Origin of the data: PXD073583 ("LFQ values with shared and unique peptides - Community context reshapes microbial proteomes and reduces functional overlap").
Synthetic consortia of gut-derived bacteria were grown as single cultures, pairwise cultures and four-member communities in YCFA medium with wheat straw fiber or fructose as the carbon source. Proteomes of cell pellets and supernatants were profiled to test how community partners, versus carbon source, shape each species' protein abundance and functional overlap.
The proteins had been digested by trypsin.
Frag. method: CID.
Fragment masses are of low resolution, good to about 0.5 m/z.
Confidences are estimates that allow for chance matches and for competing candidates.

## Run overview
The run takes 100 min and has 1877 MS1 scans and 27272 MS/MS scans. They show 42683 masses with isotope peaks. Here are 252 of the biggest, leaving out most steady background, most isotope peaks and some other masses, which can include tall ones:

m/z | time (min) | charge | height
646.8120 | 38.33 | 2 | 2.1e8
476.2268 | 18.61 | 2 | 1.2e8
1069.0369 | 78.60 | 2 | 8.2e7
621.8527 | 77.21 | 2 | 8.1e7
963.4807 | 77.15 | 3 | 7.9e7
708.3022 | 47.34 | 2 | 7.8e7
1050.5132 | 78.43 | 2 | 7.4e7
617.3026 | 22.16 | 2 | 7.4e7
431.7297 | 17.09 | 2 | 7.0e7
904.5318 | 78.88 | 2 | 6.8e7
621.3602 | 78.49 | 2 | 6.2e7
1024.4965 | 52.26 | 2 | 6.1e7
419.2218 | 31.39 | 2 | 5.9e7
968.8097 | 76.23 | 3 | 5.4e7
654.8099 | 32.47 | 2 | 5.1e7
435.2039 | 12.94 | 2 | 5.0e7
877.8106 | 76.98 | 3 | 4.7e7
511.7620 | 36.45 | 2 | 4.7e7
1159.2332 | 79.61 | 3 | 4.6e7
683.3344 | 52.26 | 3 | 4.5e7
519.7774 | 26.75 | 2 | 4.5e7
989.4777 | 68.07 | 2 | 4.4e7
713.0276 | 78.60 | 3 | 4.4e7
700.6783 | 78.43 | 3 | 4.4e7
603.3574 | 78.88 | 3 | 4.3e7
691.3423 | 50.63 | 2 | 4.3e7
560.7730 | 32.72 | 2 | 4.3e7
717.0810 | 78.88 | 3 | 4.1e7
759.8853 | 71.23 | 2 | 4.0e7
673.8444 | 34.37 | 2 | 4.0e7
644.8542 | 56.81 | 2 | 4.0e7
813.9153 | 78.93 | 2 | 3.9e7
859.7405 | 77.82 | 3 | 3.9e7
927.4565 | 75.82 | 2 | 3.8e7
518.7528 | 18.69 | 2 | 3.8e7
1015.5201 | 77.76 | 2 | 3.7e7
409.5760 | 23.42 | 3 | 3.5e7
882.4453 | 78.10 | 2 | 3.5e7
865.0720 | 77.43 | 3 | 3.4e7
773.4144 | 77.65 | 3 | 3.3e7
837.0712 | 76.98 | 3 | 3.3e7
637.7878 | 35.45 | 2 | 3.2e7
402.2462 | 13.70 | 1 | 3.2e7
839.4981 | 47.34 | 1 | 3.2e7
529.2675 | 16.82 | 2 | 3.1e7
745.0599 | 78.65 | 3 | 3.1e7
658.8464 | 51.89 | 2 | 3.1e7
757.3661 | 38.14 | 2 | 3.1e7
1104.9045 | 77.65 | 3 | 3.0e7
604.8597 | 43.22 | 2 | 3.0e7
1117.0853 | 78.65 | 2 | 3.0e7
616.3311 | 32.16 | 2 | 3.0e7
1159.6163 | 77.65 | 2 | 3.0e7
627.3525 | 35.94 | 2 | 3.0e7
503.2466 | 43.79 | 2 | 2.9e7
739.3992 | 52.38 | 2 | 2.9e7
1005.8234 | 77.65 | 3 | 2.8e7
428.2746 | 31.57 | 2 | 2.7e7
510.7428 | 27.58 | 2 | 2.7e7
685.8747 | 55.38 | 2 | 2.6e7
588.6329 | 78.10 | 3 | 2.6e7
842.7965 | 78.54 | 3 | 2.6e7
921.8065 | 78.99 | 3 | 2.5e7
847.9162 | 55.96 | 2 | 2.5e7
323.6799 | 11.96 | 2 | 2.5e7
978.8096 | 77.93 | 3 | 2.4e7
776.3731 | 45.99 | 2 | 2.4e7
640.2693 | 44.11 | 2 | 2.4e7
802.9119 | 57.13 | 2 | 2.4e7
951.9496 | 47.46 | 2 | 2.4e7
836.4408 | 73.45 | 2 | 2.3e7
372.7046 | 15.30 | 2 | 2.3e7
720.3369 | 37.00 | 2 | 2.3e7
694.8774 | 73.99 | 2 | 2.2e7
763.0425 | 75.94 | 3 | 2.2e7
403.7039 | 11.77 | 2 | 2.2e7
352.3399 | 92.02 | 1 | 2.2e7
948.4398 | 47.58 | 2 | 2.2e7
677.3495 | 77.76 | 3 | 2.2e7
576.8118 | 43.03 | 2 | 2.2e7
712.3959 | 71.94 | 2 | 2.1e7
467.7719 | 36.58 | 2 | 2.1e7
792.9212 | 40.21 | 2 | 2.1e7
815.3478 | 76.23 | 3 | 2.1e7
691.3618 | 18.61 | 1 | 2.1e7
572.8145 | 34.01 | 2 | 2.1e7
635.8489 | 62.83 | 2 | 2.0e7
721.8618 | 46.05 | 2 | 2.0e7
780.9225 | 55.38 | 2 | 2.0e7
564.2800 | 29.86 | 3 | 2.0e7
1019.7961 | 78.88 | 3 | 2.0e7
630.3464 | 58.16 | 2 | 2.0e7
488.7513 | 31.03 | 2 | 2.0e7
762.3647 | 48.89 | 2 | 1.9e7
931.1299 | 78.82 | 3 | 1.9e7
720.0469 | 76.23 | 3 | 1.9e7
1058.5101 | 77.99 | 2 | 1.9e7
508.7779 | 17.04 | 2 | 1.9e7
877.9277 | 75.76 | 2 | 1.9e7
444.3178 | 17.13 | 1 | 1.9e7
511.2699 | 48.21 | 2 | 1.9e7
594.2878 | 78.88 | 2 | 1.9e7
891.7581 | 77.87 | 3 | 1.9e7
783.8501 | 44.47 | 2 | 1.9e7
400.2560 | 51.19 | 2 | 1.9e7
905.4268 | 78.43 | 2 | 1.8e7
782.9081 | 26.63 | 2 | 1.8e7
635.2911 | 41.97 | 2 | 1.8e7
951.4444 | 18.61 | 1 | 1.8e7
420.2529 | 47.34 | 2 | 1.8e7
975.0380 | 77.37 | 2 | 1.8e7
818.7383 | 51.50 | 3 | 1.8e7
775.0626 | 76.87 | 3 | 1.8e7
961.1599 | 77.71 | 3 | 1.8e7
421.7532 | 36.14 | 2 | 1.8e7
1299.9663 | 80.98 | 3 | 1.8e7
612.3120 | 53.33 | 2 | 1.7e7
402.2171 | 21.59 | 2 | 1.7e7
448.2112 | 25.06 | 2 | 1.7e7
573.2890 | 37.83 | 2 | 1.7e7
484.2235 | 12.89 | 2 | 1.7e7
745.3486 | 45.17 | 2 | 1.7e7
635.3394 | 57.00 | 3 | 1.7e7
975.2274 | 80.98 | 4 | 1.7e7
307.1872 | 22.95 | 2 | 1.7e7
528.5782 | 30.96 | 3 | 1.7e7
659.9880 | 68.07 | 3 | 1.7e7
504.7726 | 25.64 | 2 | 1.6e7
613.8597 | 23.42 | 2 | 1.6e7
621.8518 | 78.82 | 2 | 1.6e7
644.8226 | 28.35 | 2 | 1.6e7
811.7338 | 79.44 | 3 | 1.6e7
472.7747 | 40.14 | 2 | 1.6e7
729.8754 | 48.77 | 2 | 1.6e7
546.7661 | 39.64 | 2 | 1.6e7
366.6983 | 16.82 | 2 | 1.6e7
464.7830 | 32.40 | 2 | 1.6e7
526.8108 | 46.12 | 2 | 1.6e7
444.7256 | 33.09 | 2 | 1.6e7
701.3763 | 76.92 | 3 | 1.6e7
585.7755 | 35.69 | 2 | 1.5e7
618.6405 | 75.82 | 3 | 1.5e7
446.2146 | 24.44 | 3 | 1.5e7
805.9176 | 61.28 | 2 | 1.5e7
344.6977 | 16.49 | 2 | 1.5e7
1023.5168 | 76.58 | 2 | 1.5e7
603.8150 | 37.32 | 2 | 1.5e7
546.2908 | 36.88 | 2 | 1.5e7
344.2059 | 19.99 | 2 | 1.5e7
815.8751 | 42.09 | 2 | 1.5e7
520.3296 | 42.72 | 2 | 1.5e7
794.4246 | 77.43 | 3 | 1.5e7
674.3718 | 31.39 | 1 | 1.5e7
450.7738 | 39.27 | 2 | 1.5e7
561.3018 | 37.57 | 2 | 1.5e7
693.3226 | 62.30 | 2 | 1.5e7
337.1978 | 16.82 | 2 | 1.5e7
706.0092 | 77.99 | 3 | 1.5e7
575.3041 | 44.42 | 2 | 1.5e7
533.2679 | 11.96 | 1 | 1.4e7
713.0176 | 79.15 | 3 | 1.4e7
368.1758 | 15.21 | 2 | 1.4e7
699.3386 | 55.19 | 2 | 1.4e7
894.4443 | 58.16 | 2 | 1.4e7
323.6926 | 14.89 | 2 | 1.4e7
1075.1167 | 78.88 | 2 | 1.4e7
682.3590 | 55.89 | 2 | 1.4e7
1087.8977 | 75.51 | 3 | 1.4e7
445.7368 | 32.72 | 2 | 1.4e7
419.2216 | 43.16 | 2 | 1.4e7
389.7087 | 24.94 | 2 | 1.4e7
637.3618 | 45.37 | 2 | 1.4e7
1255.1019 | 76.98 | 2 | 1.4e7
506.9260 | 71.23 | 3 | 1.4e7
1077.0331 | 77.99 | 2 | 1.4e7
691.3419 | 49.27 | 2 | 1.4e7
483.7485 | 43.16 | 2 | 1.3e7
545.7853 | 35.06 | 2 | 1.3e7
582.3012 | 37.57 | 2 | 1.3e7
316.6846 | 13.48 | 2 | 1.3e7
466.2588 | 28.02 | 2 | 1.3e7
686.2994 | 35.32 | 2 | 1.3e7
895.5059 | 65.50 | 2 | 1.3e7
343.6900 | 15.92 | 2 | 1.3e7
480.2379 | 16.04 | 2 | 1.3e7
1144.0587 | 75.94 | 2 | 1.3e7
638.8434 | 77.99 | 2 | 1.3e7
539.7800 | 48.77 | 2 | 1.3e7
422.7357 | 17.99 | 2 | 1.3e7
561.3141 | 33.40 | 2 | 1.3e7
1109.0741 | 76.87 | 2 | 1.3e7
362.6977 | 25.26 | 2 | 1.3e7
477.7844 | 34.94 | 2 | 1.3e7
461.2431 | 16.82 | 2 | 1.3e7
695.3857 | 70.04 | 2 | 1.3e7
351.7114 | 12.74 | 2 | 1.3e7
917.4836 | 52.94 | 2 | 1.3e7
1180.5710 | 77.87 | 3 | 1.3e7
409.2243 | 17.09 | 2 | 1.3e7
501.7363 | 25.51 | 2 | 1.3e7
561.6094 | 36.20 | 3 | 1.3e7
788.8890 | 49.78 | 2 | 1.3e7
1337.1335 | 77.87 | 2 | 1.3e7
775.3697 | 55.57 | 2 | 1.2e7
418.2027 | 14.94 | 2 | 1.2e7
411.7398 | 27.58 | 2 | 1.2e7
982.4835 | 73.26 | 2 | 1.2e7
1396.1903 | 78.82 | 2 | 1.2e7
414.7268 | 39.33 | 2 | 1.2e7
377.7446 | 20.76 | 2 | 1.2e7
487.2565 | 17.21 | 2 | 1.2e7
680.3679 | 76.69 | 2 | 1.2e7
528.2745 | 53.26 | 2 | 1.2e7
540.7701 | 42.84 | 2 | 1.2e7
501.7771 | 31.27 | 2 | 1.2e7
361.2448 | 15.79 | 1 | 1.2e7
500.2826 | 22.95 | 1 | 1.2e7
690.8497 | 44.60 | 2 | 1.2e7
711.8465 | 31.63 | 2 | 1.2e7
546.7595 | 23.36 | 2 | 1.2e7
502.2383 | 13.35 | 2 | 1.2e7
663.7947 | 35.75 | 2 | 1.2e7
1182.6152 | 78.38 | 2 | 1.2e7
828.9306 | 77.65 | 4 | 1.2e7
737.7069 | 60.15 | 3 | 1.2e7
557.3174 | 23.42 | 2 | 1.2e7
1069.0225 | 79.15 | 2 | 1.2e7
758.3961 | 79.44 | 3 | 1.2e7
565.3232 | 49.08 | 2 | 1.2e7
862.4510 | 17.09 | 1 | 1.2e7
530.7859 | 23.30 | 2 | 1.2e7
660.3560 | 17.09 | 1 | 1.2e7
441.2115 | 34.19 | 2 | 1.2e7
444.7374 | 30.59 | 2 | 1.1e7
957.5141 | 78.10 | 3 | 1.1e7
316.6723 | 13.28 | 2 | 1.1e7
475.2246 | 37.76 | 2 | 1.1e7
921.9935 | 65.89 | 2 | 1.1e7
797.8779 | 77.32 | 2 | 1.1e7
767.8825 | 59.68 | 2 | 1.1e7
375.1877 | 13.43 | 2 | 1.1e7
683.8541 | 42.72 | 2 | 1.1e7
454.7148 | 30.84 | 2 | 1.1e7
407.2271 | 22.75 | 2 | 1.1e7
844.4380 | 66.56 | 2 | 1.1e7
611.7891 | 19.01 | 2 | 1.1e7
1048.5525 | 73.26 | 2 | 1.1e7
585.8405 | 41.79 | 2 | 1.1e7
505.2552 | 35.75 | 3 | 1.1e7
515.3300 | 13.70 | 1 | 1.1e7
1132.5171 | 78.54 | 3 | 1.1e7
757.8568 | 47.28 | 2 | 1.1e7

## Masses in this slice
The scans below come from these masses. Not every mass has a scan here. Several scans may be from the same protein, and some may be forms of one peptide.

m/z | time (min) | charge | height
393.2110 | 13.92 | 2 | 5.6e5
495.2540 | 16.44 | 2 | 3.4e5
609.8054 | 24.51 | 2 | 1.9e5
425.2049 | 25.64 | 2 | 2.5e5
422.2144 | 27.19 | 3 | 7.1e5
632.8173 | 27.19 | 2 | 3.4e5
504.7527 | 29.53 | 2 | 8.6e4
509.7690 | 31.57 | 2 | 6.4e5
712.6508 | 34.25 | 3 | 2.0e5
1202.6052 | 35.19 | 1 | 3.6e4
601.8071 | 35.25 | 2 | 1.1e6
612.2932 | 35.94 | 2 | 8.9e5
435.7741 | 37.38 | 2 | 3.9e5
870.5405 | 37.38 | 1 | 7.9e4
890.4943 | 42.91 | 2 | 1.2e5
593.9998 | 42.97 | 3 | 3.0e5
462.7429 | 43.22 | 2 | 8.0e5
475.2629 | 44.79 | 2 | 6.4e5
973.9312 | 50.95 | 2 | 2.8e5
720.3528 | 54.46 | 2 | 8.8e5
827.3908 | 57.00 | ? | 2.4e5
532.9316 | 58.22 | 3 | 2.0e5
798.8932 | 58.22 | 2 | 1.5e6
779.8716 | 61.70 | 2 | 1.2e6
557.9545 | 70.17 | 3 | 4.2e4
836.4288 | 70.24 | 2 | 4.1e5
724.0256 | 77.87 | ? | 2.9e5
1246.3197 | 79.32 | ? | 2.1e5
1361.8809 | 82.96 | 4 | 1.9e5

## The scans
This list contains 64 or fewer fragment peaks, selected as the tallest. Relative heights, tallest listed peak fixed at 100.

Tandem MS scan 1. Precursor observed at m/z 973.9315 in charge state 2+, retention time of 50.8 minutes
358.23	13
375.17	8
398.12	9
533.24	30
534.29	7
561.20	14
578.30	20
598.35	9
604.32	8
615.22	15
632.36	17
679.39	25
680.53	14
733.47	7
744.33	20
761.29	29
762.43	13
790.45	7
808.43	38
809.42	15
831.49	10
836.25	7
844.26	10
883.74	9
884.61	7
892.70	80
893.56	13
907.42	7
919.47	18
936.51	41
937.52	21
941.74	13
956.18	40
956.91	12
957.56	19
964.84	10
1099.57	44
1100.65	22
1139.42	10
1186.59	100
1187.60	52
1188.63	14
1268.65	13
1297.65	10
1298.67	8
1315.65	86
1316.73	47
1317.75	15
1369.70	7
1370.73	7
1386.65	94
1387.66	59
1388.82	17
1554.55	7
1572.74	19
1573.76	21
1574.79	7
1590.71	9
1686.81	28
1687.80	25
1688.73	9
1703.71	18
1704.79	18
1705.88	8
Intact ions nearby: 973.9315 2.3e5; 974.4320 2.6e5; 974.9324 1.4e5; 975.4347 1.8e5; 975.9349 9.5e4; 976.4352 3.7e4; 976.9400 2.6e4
Annotation: y5 (578.30); y6 (679.39); y7 (808.43); y8 (936.51); y9 (1099.57); y10 (1186.59); y11 (1315.65); y12 (1386.65); y13 (1572.74); y14 (1686.81); y14^2 (844.26); y15^2 (892.70); b3 (375.17); b4 (561.20); b5 (632.36); b6 (761.29); b9 (1139.42); b10 (1268.65); b14 (1703.71); y7-H2O (790.45); y8-NH3 (919.47); y11-H2O (1297.65); b5-NH3 (615.22); b6-NH3 (744.33); b7-NH3 (831.49); a4 (533.24); a5 (604.32); a6 (733.47); y3 or b3-NH3 (358.23); prec-H2O^2 (964.84); y6 13C (680.53); b6 13C (762.43); y7 13C (809.42); y8 13C (937.52); y9 13C (1100.65); y10 13C (1187.60); y11-H2O 13C (1298.67); y11 13C (1316.73); y12 13C (1387.66); y13 13C (1573.76); y14 13C (1687.80); b14 13C (1704.79)
Shortlist: {"YPNWAESYQETGYNPK": "99%"}

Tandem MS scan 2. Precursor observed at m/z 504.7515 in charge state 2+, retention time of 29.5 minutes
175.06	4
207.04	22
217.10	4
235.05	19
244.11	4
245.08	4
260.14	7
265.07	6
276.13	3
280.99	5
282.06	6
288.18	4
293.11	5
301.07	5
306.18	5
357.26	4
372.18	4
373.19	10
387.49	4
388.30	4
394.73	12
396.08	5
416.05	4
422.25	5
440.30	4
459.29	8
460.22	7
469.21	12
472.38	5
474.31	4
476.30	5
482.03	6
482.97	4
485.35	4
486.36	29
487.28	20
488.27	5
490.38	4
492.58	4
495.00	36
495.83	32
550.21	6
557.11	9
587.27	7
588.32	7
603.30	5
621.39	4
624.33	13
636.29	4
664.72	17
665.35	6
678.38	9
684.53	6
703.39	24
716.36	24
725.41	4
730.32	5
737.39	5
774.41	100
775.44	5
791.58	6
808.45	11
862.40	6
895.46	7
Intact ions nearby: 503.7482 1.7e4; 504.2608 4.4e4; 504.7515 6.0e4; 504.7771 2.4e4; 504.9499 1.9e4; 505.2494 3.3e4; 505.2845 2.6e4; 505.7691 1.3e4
Annotation: y2 (260.14); y4 (388.30); y5 (459.29); y6 (588.32); y7 (703.39); y8 (774.41); y9^2 (469.21); b2 (235.05); b3 (306.18); b5 (550.21); b6 (621.39); b7 (678.38); b9 (862.40); b2-H2O (217.10); b3-H2O (288.18); b6-H2O (603.30); a2 (207.04); y8 13C (775.44)
Shortlist: {"AYADEAGALK": "99%"}

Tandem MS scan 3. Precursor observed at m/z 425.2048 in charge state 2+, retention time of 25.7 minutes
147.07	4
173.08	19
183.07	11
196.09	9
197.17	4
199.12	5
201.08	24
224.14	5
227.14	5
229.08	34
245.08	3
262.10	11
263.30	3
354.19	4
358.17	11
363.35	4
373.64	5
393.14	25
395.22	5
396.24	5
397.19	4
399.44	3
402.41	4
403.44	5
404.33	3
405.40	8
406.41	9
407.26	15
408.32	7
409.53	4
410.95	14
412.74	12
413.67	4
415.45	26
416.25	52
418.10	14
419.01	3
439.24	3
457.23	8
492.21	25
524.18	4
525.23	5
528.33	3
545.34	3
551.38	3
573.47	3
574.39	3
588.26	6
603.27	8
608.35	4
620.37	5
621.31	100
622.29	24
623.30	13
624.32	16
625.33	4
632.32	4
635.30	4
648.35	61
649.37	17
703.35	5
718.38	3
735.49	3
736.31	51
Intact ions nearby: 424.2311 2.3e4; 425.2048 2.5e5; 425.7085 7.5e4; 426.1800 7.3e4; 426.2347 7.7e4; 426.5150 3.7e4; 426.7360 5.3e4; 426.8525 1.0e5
Annotation: y1 (147.07); y2 (262.10); y3 (393.14); y4 (492.21); y5 (621.31); y6 (736.31); b2 (229.08); b3 (358.17); b4 (457.23); b5 (588.26); b6 (703.35); y2-NH3 (245.08); y5-H2O (603.27); y6-H2O (718.38); b4-H2O (439.24); a2 (201.08); prec-H2O^2 (416.25); y5 13C (622.29)
Shortlist: {"LDEVMDK": "99%"}

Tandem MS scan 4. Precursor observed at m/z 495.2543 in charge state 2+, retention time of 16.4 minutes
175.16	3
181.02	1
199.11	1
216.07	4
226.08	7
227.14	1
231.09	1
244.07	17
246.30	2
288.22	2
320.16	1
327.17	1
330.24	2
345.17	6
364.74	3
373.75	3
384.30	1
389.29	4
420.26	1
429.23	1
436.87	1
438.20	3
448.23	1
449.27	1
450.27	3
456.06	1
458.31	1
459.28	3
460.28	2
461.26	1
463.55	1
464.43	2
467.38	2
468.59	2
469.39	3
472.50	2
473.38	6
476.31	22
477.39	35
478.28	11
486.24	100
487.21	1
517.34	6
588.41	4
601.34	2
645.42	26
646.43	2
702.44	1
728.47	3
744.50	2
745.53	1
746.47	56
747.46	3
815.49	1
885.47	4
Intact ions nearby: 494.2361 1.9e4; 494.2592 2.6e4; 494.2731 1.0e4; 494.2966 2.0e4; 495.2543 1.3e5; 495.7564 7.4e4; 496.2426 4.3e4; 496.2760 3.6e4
Annotation: y1 (175.16); y3 (389.29); y4 (517.34); y5 (588.41); y6 (645.42); y7 (746.47); y7^2 (373.75); y8^2 (438.20); b2 (244.07); b3 (345.17); b5 (473.38); y7-H2O (728.47); y7-H2O^2 (364.74); b2-H2O (226.08); a2 (216.07); prec-H2O^2 (486.24); y6 13C (646.43); y7 13C (747.46)
Shortlist: {"NETGAQTLR": "99%"}

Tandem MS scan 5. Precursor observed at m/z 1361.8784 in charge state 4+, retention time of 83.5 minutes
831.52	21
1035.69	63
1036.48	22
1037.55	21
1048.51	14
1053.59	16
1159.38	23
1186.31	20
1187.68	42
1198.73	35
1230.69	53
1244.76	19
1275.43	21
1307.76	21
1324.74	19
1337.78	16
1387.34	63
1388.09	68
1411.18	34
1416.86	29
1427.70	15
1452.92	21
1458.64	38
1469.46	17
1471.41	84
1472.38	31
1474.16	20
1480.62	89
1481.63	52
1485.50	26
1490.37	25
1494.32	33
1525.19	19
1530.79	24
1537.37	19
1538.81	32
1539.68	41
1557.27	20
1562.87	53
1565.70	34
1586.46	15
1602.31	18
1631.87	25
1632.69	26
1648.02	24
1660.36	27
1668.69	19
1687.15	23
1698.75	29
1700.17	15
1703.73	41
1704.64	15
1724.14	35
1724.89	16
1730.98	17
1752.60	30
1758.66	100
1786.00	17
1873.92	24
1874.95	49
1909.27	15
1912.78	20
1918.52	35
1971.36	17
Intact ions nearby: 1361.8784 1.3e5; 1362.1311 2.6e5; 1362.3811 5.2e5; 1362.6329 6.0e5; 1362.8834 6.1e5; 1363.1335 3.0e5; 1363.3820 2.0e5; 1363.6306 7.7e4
Annotation: nothing assigned
Shortlist: unknown

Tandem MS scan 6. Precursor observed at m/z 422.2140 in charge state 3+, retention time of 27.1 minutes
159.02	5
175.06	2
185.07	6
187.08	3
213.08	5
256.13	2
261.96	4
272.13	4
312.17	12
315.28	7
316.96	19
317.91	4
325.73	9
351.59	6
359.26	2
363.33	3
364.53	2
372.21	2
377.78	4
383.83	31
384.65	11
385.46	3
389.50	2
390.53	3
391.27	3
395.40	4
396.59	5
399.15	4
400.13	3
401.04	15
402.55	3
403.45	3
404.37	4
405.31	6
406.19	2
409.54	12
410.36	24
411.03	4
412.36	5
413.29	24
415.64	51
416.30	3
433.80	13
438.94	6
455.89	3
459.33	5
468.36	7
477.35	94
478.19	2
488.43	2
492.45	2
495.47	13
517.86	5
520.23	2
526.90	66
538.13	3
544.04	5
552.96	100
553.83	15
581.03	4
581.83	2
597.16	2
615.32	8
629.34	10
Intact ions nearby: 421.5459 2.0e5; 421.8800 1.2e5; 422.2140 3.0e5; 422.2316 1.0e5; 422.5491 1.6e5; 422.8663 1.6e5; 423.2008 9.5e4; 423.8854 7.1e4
Annotation: y1 (175.06); y2 (272.13); y5^2 (325.73); y7^2 (433.80); y8^2 (477.35); y9^2 (526.90); b2 (213.08); b3 (312.17); b4 (399.15); b6 (615.32)
Shortlist: {"DPVSTDQHLPR": "99%"}

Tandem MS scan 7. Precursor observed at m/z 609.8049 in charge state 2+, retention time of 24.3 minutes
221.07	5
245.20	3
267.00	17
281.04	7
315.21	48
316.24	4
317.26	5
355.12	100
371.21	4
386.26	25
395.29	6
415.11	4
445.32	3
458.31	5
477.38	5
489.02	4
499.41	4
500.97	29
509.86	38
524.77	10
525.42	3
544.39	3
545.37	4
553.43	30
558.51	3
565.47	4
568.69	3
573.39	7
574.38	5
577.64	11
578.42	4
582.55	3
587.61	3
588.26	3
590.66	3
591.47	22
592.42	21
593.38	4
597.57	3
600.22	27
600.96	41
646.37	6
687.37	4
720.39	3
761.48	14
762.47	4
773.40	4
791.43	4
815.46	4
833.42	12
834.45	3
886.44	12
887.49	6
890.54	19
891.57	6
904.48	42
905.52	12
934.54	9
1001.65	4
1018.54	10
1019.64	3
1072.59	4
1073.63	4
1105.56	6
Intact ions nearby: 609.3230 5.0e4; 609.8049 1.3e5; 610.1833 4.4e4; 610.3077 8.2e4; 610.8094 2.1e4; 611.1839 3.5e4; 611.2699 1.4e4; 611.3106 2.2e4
Annotation: y3 (315.21); y4 (386.26); y5 (499.41); y6 (646.37); y7 (761.48); y8 (890.54); y9 (1018.54); y9^2 (509.86); y10 (1105.56); y10^2 (553.43); b4 (458.31); b5 (573.39); b6 (720.39); b7 (833.42); b8 (904.48); b10 (1072.59); y9-H2O^2 (500.97); b7-H2O (815.46); b8-H2O (886.44); prec-H2O^2 (600.96); y7 13C (762.47); b7 13C (834.45); y8 13C (891.57); b8 13C (905.52); y9 13C (1019.64)
Shortlist: {"ISQEDM[Oxidation]IAPAK": "99%"}

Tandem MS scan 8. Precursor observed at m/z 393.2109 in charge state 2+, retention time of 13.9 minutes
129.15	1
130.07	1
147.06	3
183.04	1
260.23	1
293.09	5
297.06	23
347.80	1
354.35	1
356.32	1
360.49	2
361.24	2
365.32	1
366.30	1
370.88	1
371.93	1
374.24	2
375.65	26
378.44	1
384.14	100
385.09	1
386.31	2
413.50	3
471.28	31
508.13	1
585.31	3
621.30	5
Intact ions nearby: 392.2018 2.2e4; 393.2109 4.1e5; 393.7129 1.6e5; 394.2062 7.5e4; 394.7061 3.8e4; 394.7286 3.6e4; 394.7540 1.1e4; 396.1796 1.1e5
Annotation: y1 (147.06); y3 (374.24); y4 (471.28); y5 (585.31); y5^2 (293.09); b3-H2O (297.06); b6-H2O (621.30); prec-H2O^2 (384.14)
Shortlist: {"EANPNIK": "95%"}

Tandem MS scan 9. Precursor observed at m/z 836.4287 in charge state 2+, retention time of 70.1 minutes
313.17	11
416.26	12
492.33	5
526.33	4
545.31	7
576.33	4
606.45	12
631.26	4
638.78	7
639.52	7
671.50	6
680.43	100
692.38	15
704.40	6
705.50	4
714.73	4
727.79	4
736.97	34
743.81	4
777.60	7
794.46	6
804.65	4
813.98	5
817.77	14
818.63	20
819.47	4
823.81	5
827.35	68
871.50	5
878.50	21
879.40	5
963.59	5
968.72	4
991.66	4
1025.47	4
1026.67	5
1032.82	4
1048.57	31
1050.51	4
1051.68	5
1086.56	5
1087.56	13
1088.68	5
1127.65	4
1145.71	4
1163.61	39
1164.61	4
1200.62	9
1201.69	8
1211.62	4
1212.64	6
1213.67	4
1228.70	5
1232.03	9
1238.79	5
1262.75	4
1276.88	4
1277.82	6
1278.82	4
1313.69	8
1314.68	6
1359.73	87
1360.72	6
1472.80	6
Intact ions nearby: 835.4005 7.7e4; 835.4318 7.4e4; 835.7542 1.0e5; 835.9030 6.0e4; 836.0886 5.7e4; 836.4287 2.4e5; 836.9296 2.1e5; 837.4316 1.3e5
Annotation: y4 (416.26); y5 (545.31); y6 (692.38); y7 (878.50); y8 (991.66); y9 (1048.57); y10 (1163.61); y11 (1262.75); y12 (1359.73); y12^2 (680.43); y13 (1472.80); y13^2 (736.97); b3 (313.17); b8 (794.46); b10 (1127.65); b12 (1313.69); b5-NH3 (492.33); b6-H2O (606.45); b8-NH3 (777.60); b9-NH3 (963.59); b11-H2O (1238.79); a11 (1228.70); prec-H2O^2 (827.35); y7 13C (879.40); y10 13C (1164.61); b12 13C (1314.68); y12 13C (1360.72)
Shortlist: {"QALPVN[Deamidated]GIWFEGPSR": "99%"}

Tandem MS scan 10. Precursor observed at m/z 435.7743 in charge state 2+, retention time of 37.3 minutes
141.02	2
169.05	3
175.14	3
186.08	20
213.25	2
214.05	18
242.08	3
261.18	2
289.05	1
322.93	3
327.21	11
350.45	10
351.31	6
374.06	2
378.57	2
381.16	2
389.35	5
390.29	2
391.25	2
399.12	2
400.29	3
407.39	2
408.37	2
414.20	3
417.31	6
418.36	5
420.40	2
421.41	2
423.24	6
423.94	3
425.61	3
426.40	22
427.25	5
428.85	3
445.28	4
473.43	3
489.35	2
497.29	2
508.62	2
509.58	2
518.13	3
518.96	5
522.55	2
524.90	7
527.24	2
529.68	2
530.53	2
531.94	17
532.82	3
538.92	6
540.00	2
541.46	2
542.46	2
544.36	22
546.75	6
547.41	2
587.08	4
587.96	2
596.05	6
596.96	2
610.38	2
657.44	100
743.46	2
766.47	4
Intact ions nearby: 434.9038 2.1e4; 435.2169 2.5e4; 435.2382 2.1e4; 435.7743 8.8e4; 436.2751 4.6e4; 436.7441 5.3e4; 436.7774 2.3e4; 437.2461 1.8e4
Annotation: y3 (261.18); y5 (445.28); y6 (544.36); y7 (657.44); b3 (214.05); b4 (327.21); b5 (426.40); b6 (497.29); b7 (610.38); a3 or y2-H2O (186.08)
Shortlist: {"GGVLVALGGK": "99%"}

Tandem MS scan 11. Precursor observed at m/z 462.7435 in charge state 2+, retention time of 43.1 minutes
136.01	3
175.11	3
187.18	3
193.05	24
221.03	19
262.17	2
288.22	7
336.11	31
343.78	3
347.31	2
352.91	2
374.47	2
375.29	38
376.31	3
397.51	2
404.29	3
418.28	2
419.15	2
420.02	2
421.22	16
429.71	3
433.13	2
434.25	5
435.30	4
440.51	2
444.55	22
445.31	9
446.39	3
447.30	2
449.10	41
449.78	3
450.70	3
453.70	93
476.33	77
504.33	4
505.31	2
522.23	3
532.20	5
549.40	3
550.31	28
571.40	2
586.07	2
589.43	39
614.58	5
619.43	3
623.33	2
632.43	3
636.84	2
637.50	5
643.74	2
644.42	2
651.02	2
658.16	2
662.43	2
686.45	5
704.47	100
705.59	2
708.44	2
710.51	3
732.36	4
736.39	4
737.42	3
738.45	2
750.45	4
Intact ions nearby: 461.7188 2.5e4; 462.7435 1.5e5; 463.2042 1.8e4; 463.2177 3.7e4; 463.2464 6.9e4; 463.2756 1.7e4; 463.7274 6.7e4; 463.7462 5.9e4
Annotation: y1 (175.11); y2 (288.22); y3 (375.29); y4 (476.33); y5 (589.43); y6 (704.47); y7^2 (434.25); b2 (221.03); b3 (336.11); b5 (550.31); b7 (750.45); y6-H2O (686.45); b5-H2O (532.20); b7-H2O (732.36); a2 (193.05); a4 (421.22); prec-H2O^2 (453.70); y3 13C (376.31); y6 13C (705.59)
Shortlist: {"GYDLTSIR": "99%"}

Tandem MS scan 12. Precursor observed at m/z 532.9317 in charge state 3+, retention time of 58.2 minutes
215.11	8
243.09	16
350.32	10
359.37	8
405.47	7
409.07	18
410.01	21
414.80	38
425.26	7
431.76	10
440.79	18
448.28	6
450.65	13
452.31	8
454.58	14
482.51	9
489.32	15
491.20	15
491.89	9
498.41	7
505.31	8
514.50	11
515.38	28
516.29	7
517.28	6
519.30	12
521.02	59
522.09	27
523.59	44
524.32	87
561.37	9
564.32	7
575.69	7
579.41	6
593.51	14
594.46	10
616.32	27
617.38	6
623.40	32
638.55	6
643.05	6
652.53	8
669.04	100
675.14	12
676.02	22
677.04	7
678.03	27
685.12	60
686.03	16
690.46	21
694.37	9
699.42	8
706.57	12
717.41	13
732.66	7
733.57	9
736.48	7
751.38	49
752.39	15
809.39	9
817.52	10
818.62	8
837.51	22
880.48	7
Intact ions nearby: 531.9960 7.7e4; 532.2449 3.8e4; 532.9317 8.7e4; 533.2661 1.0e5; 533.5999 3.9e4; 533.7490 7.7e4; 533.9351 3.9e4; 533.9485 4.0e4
Annotation: y5 (579.41); y6 (694.37); y7 (751.38); y8 (880.48); y8^2 (440.79); y9^2 (491.20); y12^2 (678.03); b2 (243.09); b5 (616.32); b6 (717.41); b8^2 (452.31); b12^2 (652.53); y5-H2O (561.37); y12-H2O^2 (669.04); b6-H2O (699.42); b7-H2O^2 (414.80); a2 (215.11); a4 (425.26); b5 13C (617.38); y7 13C (752.39)
Shortlist: {"IEPLYTEGDDAVFK": "90%"}

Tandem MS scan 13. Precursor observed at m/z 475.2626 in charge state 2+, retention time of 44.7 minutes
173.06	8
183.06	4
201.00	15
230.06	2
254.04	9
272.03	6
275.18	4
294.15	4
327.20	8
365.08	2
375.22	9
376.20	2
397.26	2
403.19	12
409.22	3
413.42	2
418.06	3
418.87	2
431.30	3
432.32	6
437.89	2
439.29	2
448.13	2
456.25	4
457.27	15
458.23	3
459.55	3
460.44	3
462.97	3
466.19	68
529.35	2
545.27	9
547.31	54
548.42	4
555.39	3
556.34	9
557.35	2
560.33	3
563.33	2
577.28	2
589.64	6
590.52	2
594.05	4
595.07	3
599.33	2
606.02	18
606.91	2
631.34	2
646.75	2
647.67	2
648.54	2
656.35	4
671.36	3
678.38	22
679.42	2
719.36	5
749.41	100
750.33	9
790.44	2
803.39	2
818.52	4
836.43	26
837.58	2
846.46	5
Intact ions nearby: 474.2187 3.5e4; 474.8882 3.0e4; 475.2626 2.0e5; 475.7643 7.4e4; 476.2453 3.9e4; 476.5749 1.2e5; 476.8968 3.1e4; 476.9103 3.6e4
Annotation: y2 (294.15); y5 (547.31); y6 (678.38); y7 (749.41); y8 (836.43); b2 (201.00); b4 (403.19); b7 (656.35); b8 (803.39); b2-H2O (183.06); b3-H2O (254.04); a2 (173.06); prec-H2O^2 (466.19); y5 13C (548.42); y6 13C (679.42); y7 13C (750.33); y8 13C (837.58)
Shortlist: {"LSAMPGVFK": "99%"}

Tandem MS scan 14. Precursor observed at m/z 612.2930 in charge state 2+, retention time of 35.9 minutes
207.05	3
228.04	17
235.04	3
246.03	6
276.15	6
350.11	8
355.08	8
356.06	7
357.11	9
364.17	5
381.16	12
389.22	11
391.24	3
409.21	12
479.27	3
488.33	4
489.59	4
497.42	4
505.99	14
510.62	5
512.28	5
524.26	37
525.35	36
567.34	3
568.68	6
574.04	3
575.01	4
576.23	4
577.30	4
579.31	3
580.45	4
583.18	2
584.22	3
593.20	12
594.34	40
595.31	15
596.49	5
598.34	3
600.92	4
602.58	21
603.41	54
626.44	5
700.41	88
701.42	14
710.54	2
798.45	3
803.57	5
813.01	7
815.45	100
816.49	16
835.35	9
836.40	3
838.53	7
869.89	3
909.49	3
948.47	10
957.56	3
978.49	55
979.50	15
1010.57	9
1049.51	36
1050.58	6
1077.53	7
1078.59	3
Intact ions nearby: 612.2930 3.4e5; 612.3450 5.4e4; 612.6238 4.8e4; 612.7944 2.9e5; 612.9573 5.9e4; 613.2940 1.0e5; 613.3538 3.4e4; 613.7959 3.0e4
Annotation: y2 (276.15); y3 (389.22); y4 (488.33); y6 (700.41); y7 (815.45); y8 (978.49); y9 (1049.51); b3 (246.03); b4 (409.21); b5 (524.26); b8 (835.35); b9 (948.47); b10 (1077.53); y7-NH3 (798.45); b3-H2O (228.04); b4-H2O (391.24); a4 (381.16); y6 13C (701.42); y7 13C (816.49); b8 13C (836.40); y8 13C (979.50); y9 13C (1050.58); b10 13C (1078.59)
Shortlist: {"SSAYDPDVIEK": "99%"}

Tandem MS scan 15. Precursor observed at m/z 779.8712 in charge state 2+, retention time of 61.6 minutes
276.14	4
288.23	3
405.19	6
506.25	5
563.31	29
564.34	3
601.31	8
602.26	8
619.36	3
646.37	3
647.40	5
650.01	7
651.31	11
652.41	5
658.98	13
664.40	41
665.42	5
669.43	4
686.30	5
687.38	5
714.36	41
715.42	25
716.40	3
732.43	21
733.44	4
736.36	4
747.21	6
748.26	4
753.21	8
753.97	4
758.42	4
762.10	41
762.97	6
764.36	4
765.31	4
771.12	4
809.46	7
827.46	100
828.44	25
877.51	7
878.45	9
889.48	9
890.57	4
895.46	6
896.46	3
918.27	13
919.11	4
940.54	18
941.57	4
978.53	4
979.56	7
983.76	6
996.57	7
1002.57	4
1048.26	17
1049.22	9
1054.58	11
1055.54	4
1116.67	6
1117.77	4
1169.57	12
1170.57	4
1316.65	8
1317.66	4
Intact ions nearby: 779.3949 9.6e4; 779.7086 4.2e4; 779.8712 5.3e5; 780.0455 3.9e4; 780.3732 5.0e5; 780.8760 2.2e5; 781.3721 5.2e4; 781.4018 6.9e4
Annotation: y2 (276.14); y3 (405.19); y4 (506.25); y5 (563.31); y6 (664.40); y7 (827.46); y8 (940.54); y9 (1054.58); y10 (1169.57); y11 (1316.65); y11^2 (658.98); b5 (619.36); b6 (732.43); b7 (895.46); b8 (996.57); y6-H2O (646.37); y6-NH3 (647.40); y7-H2O (809.46); b5-H2O (601.31); b5-NH3 (602.26); b6-H2O (714.36); b7-H2O (877.51); b7-NH3 (878.45); b8-H2O (978.53); b8-NH3 (979.56); prec-H2O^2 (771.12); y5 13C (564.34); y6 13C (665.42); b6 13C (733.44); y7 13C (828.44); b7 13C (896.46); y8 13C (941.57); y9 13C (1055.54); y10 13C (1170.57); y11 13C (1317.66)
Shortlist: {"ELFDNIYTGTETR": "99%"}

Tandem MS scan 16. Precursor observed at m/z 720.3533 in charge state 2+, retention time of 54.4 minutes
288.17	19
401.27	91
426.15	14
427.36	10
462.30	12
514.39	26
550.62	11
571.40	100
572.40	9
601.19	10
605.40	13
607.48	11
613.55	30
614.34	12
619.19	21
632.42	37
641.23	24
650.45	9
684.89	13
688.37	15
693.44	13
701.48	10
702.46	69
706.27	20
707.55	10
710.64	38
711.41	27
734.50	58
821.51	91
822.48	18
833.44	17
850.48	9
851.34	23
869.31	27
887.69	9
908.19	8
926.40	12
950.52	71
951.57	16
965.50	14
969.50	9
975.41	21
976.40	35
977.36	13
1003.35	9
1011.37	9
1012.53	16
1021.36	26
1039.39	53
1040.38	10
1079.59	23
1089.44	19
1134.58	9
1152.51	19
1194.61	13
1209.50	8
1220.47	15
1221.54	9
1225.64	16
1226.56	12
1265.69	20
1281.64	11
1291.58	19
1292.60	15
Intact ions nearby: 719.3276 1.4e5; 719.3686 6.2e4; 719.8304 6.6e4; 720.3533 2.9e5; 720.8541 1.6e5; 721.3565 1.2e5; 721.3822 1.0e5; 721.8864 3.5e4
Annotation: y2 (288.17); y3 (401.27); y4 (514.39); y5 (571.40); y6 (734.50); y7 (821.51); y8 (950.52); y9 (1079.59); y10 (1194.61); y11 (1281.64); y12^2 (684.89); b6 (619.19); b7 (706.27); b8 (869.31); b9 (926.40); b10 (1039.39); b11 (1152.51); b12 (1265.69); y11-H2O^2 (632.42); b6-H2O (601.19); b8-H2O (851.34); b10-H2O (1021.36); b11-H2O (1134.58); y5 13C (572.40); y7 13C (822.48); y8 13C (951.57); b10 13C (1040.38)
Shortlist: {"ASSDEESYGILLR": "99%"}

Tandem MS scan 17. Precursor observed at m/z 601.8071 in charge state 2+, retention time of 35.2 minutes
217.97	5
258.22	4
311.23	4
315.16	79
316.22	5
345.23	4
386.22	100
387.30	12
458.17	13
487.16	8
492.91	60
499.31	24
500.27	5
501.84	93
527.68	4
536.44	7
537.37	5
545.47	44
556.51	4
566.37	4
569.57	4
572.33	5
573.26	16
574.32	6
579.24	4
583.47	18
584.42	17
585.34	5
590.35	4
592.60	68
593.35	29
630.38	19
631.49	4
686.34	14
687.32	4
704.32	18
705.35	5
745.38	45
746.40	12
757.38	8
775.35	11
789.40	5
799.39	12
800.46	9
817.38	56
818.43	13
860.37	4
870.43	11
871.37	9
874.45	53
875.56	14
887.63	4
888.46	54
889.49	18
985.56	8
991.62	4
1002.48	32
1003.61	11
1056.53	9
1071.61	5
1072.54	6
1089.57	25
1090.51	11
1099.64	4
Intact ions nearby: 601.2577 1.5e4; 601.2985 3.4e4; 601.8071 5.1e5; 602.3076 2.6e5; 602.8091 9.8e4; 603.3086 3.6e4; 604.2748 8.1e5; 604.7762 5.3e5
Compared with scan 7, the neutral mass is about 16.00 Da lighter. Recurring here: scan 7's b4, b5, y3, y4 and y5. Moved by the same mass: scan 7's b6 to 704.32, b7 to 817.38, b8 to 888.46, b10 to 1056.53, y6 to 630.38.
Annotation: y3 (315.16); y4 (386.22); y5 (499.31); y6 (630.38); y7 (745.38); y8 (874.45); y9 (1002.48); y9^2 (501.84); y10 (1089.57); y10^2 (545.47); b4 (458.17); b5 (573.26); b6 (704.32); b7 (817.38); b8 (888.46); b9 (985.56); b10 (1056.53); y9-H2O^2 (492.91); y10-H2O (1071.61); y10-NH3 (1072.54); b3-H2O (311.23); b6-H2O (686.34); b7-H2O (799.39); b8-H2O (870.43); a7 (789.40); prec-H2O^2 (592.60); y4 13C (387.30); y5 13C (500.27); b5 13C (574.32); y6 13C (631.49); b6 13C (705.35); y7 13C (746.40); b7 13C (818.43); y8 13C (875.56); b8 13C (889.49); y9 13C (1003.61); y10 13C (1090.51)
Shortlist: {"ISQEDMIAPAK": "99%"}

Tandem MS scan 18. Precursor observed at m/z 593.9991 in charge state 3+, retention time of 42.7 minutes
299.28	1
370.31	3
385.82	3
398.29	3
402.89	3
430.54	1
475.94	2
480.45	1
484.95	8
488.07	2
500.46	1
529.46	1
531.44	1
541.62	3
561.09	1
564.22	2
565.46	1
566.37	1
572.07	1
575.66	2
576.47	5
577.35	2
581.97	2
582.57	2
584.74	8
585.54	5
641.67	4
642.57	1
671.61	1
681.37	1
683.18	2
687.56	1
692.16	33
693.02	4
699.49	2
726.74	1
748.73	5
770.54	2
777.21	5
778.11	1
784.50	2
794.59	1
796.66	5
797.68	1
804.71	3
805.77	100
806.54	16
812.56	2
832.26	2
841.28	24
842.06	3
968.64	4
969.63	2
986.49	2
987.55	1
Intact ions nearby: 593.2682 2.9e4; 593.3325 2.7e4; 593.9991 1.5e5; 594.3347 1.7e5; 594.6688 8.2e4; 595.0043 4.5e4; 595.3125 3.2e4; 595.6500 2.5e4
Annotation: y7^2 (385.82); y9 (968.64); y9^2 (484.95); y10^2 (541.62); y12^2 (641.67); y13^2 (692.16); y14^2 (748.73); y15^2 (777.21); y16^2 (805.77); y17^2 (841.28); b5 (398.29); y11-H2O^2 (581.97); y9 13C (969.63)
Shortlist: {"VAGGITTVIPTPEGDKPK": "99%"}

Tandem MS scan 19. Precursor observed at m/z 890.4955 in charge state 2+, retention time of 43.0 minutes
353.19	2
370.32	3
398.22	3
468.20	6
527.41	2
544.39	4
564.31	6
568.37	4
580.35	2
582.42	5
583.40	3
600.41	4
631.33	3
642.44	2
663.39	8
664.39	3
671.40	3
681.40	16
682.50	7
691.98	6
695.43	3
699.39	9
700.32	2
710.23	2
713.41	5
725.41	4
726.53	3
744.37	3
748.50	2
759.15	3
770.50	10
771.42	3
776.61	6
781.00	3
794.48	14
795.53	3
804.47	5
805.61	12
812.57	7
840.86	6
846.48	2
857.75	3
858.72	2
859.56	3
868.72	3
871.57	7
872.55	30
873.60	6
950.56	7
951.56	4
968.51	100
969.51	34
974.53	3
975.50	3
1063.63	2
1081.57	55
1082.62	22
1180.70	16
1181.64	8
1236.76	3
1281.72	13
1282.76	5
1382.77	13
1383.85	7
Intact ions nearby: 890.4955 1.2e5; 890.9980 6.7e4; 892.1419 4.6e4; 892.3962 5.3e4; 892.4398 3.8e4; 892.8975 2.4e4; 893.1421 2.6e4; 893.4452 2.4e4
The same neutral mass as scan 18, at another charge and at about the same time. Recurring here: that scan's b5, y9, y13^2, y14^2 and y16^2.
Annotation: y5 (544.39); y7 (770.50); y8 (871.57); y9 (968.51); y10 (1081.57); y11 (1180.70); y12 (1281.72); y13 (1382.77); y13^2 (691.98); y14^2 (748.50); y16^2 (805.61); b5 (398.22); b7 (600.41); b8 (699.39); b9 (812.57); b13 (1236.76); y9-H2O (950.56); y10-H2O (1063.63); b7-H2O (582.42); b8-H2O (681.40); b9-H2O (794.48); a5 (370.32); a8 (671.40); b7-H2O 13C (583.40); b8-H2O 13C (682.50); b8 13C (700.32); y7 13C (771.42); b9-H2O 13C (795.53); y9 13C (969.51); y10 13C (1082.62); y11 13C (1181.64); y12 13C (1282.76); y13 13C (1383.85)
Shortlist: {"VAGGITTVIPTPEGDKPK": "99%"}

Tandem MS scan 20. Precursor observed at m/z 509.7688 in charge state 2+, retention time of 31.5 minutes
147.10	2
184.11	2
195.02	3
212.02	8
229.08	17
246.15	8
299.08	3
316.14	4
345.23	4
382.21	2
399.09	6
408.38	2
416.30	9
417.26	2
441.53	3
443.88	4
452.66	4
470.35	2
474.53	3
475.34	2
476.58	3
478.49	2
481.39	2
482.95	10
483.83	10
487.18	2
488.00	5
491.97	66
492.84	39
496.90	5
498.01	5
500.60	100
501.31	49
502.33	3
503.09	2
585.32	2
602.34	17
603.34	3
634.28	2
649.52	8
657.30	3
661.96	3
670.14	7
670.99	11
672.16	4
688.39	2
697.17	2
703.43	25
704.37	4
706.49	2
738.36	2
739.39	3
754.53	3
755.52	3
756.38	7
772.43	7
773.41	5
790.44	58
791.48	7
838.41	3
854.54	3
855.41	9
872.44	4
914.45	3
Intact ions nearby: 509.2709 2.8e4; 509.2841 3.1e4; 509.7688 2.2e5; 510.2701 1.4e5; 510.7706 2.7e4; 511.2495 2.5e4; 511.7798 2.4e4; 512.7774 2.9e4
Annotation: y1 (147.10); y2 (246.15); y3 (345.23); y4 (416.30); y5 (602.34); y6 (703.43); y7 (790.44); b2 (229.08); b3 (316.14); b8 (872.44); y7-H2O (772.43); b2-NH3 (212.02); b3-NH3 (299.08); b4-H2O (399.09); b6-NH3 (657.30); b7-NH3 (756.38); b8-NH3 (855.41); prec-H2O^2 (500.60); y6 13C (704.37); y7 13C (791.48)
Shortlist: {"NNSTWAVVK": "99%"}

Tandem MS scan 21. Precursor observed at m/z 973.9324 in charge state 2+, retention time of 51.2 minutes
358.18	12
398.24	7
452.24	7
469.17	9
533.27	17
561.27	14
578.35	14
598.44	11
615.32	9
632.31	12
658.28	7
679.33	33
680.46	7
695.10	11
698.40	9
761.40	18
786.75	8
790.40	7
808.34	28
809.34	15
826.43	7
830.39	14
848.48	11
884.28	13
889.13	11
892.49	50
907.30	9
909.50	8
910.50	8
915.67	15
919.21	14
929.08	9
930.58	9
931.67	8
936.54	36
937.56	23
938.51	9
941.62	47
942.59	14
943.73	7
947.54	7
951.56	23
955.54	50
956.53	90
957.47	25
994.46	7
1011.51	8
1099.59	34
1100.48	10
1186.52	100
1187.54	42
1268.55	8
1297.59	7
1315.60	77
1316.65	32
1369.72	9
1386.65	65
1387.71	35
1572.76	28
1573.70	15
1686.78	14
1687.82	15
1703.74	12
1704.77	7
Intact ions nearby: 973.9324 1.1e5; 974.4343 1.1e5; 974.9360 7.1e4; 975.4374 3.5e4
The same precursor as scan 1 and at about the same time. The peaks in common include scan 1's y8, y9, y10, y11, y12, y13, y14 and y15^2.
Annotation: y5 (578.35); y6 (679.33); y7 (808.34); y8 (936.54); y9 (1099.59); y10 (1186.52); y11 (1315.60); y11^2 (658.28); y12 (1386.65); y13 (1572.76); y14 (1686.78); y15^2 (892.49); b4 (561.27); b5 (632.31); b6 (761.40); b7 (848.48); b8 (1011.51); b10 (1268.55); b14 (1703.74); y7-H2O (790.40); y11-H2O (1297.59); b5-NH3 (615.32); b7-H2O (830.39); b8-NH3 (994.46); a4 (533.27); b3-NH3 or y3 (358.18); b11 or y12-NH3 (1369.72); y6 13C (680.46); y7 13C (809.34); y8 13C (937.56); y9 13C (1100.48); y10 13C (1187.54); y11 13C (1316.65); y12 13C (1387.71); y13 13C (1573.70); y14 13C (1687.82); b14 13C (1704.77)
Shortlist: {"YPNWAESYQETGYNPK": "99%"}

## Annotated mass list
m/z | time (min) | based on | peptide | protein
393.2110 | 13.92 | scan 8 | EANPNIK | Permease (A0A1M6FTV0)
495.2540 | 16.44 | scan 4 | NETGAQTLR | BREX system P-loop protein BrxC (A0A1M5WZ67)
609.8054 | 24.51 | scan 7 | ISQEDM[Oxidation]IAPAK | Permease (A0A1M6FTV0)
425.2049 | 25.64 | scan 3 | LDEVMDK | Permease (A0A1M6FTV0)
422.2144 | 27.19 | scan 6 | DPVSTDQHLPR | Permease (A0A1M6FTV0)
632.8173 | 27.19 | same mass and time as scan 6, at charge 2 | DPVSTDQHLPR | Permease (A0A1M6FTV0)
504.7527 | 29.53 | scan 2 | AYADEAGALK | BREX system P-loop protein BrxC (A0A1M5WZ67)
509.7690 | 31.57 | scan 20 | NNSTWAVVK | Permease (A0A1M6FTV0)
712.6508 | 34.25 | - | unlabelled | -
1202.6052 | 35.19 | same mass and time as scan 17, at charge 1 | ISQEDMIAPAK | Permease (A0A1M6FTV0)
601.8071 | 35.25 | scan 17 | ISQEDMIAPAK | Permease (A0A1M6FTV0)
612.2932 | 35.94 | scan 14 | SSAYDPDVIEK | Permease (A0A1M6FTV0)
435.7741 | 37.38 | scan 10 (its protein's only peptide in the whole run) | GGVLVALGGK | ysdC (rests on one peptide)
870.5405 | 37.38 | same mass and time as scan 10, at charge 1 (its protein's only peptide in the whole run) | GGVLVALGGK | ysdC (rests on one peptide)
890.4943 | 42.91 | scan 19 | VAGGITTVIPTPEGDKPK | Permease (A0A1M6FTV0)
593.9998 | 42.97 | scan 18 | VAGGITTVIPTPEGDKPK | Permease (A0A1M6FTV0)
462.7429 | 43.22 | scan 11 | GYDLTSIR | Permease (A0A1M6FTV0)
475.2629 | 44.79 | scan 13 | LSAMPGVFK | Permease (A0A1M6FTV0)
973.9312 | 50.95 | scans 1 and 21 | YPNWAESYQETGYNPK | Permease (A0A1M6FTV0)
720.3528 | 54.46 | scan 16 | ASSDEESYGILLR | Permease (A0A1M6FTV0)
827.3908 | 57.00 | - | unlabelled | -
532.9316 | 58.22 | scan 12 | IEPLYTEGDDAVFK | Permease (A0A1M6FTV0)
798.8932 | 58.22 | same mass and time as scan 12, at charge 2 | IEPLYTEGDDAVFK | Permease (A0A1M6FTV0)
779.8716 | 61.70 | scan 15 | ELFDNIYTGTETR | Permease (A0A1M6FTV0)
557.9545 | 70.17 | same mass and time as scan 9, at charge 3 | QALPVN[Deamidated]GIWFEGPSR | Permease (A0A1M6FTV0)
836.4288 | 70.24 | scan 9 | QALPVN[Deamidated]GIWFEGPSR | Permease (A0A1M6FTV0)
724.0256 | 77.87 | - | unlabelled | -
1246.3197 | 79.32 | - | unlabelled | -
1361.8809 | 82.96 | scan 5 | unlabelled | -

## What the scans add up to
- Scans 1, 3, 6, 7, 8, 9, 11, 12, 13, 14, 15, 16, 17, 18, 19, 20 and 21: 14 peptides of Permease (SAMN02745229_03969, A0A1M6FTV0, Butyrivibrio fibrisolvens). These scans cover residues 71-88, 163-180, 185-200, 204-227, 300-306, 356-366, 392-399, 441-462, 495-509 and 559-581 of its 587 residues.
- Scans 2 and 4: 2 peptides of BREX system P-loop protein BrxC (SAMN02745229_01197, A0A1M5WZ67, Butyrivibrio fibrisolvens). These scans cover residues 346-354 and 1103-1112 of its 1206 residues.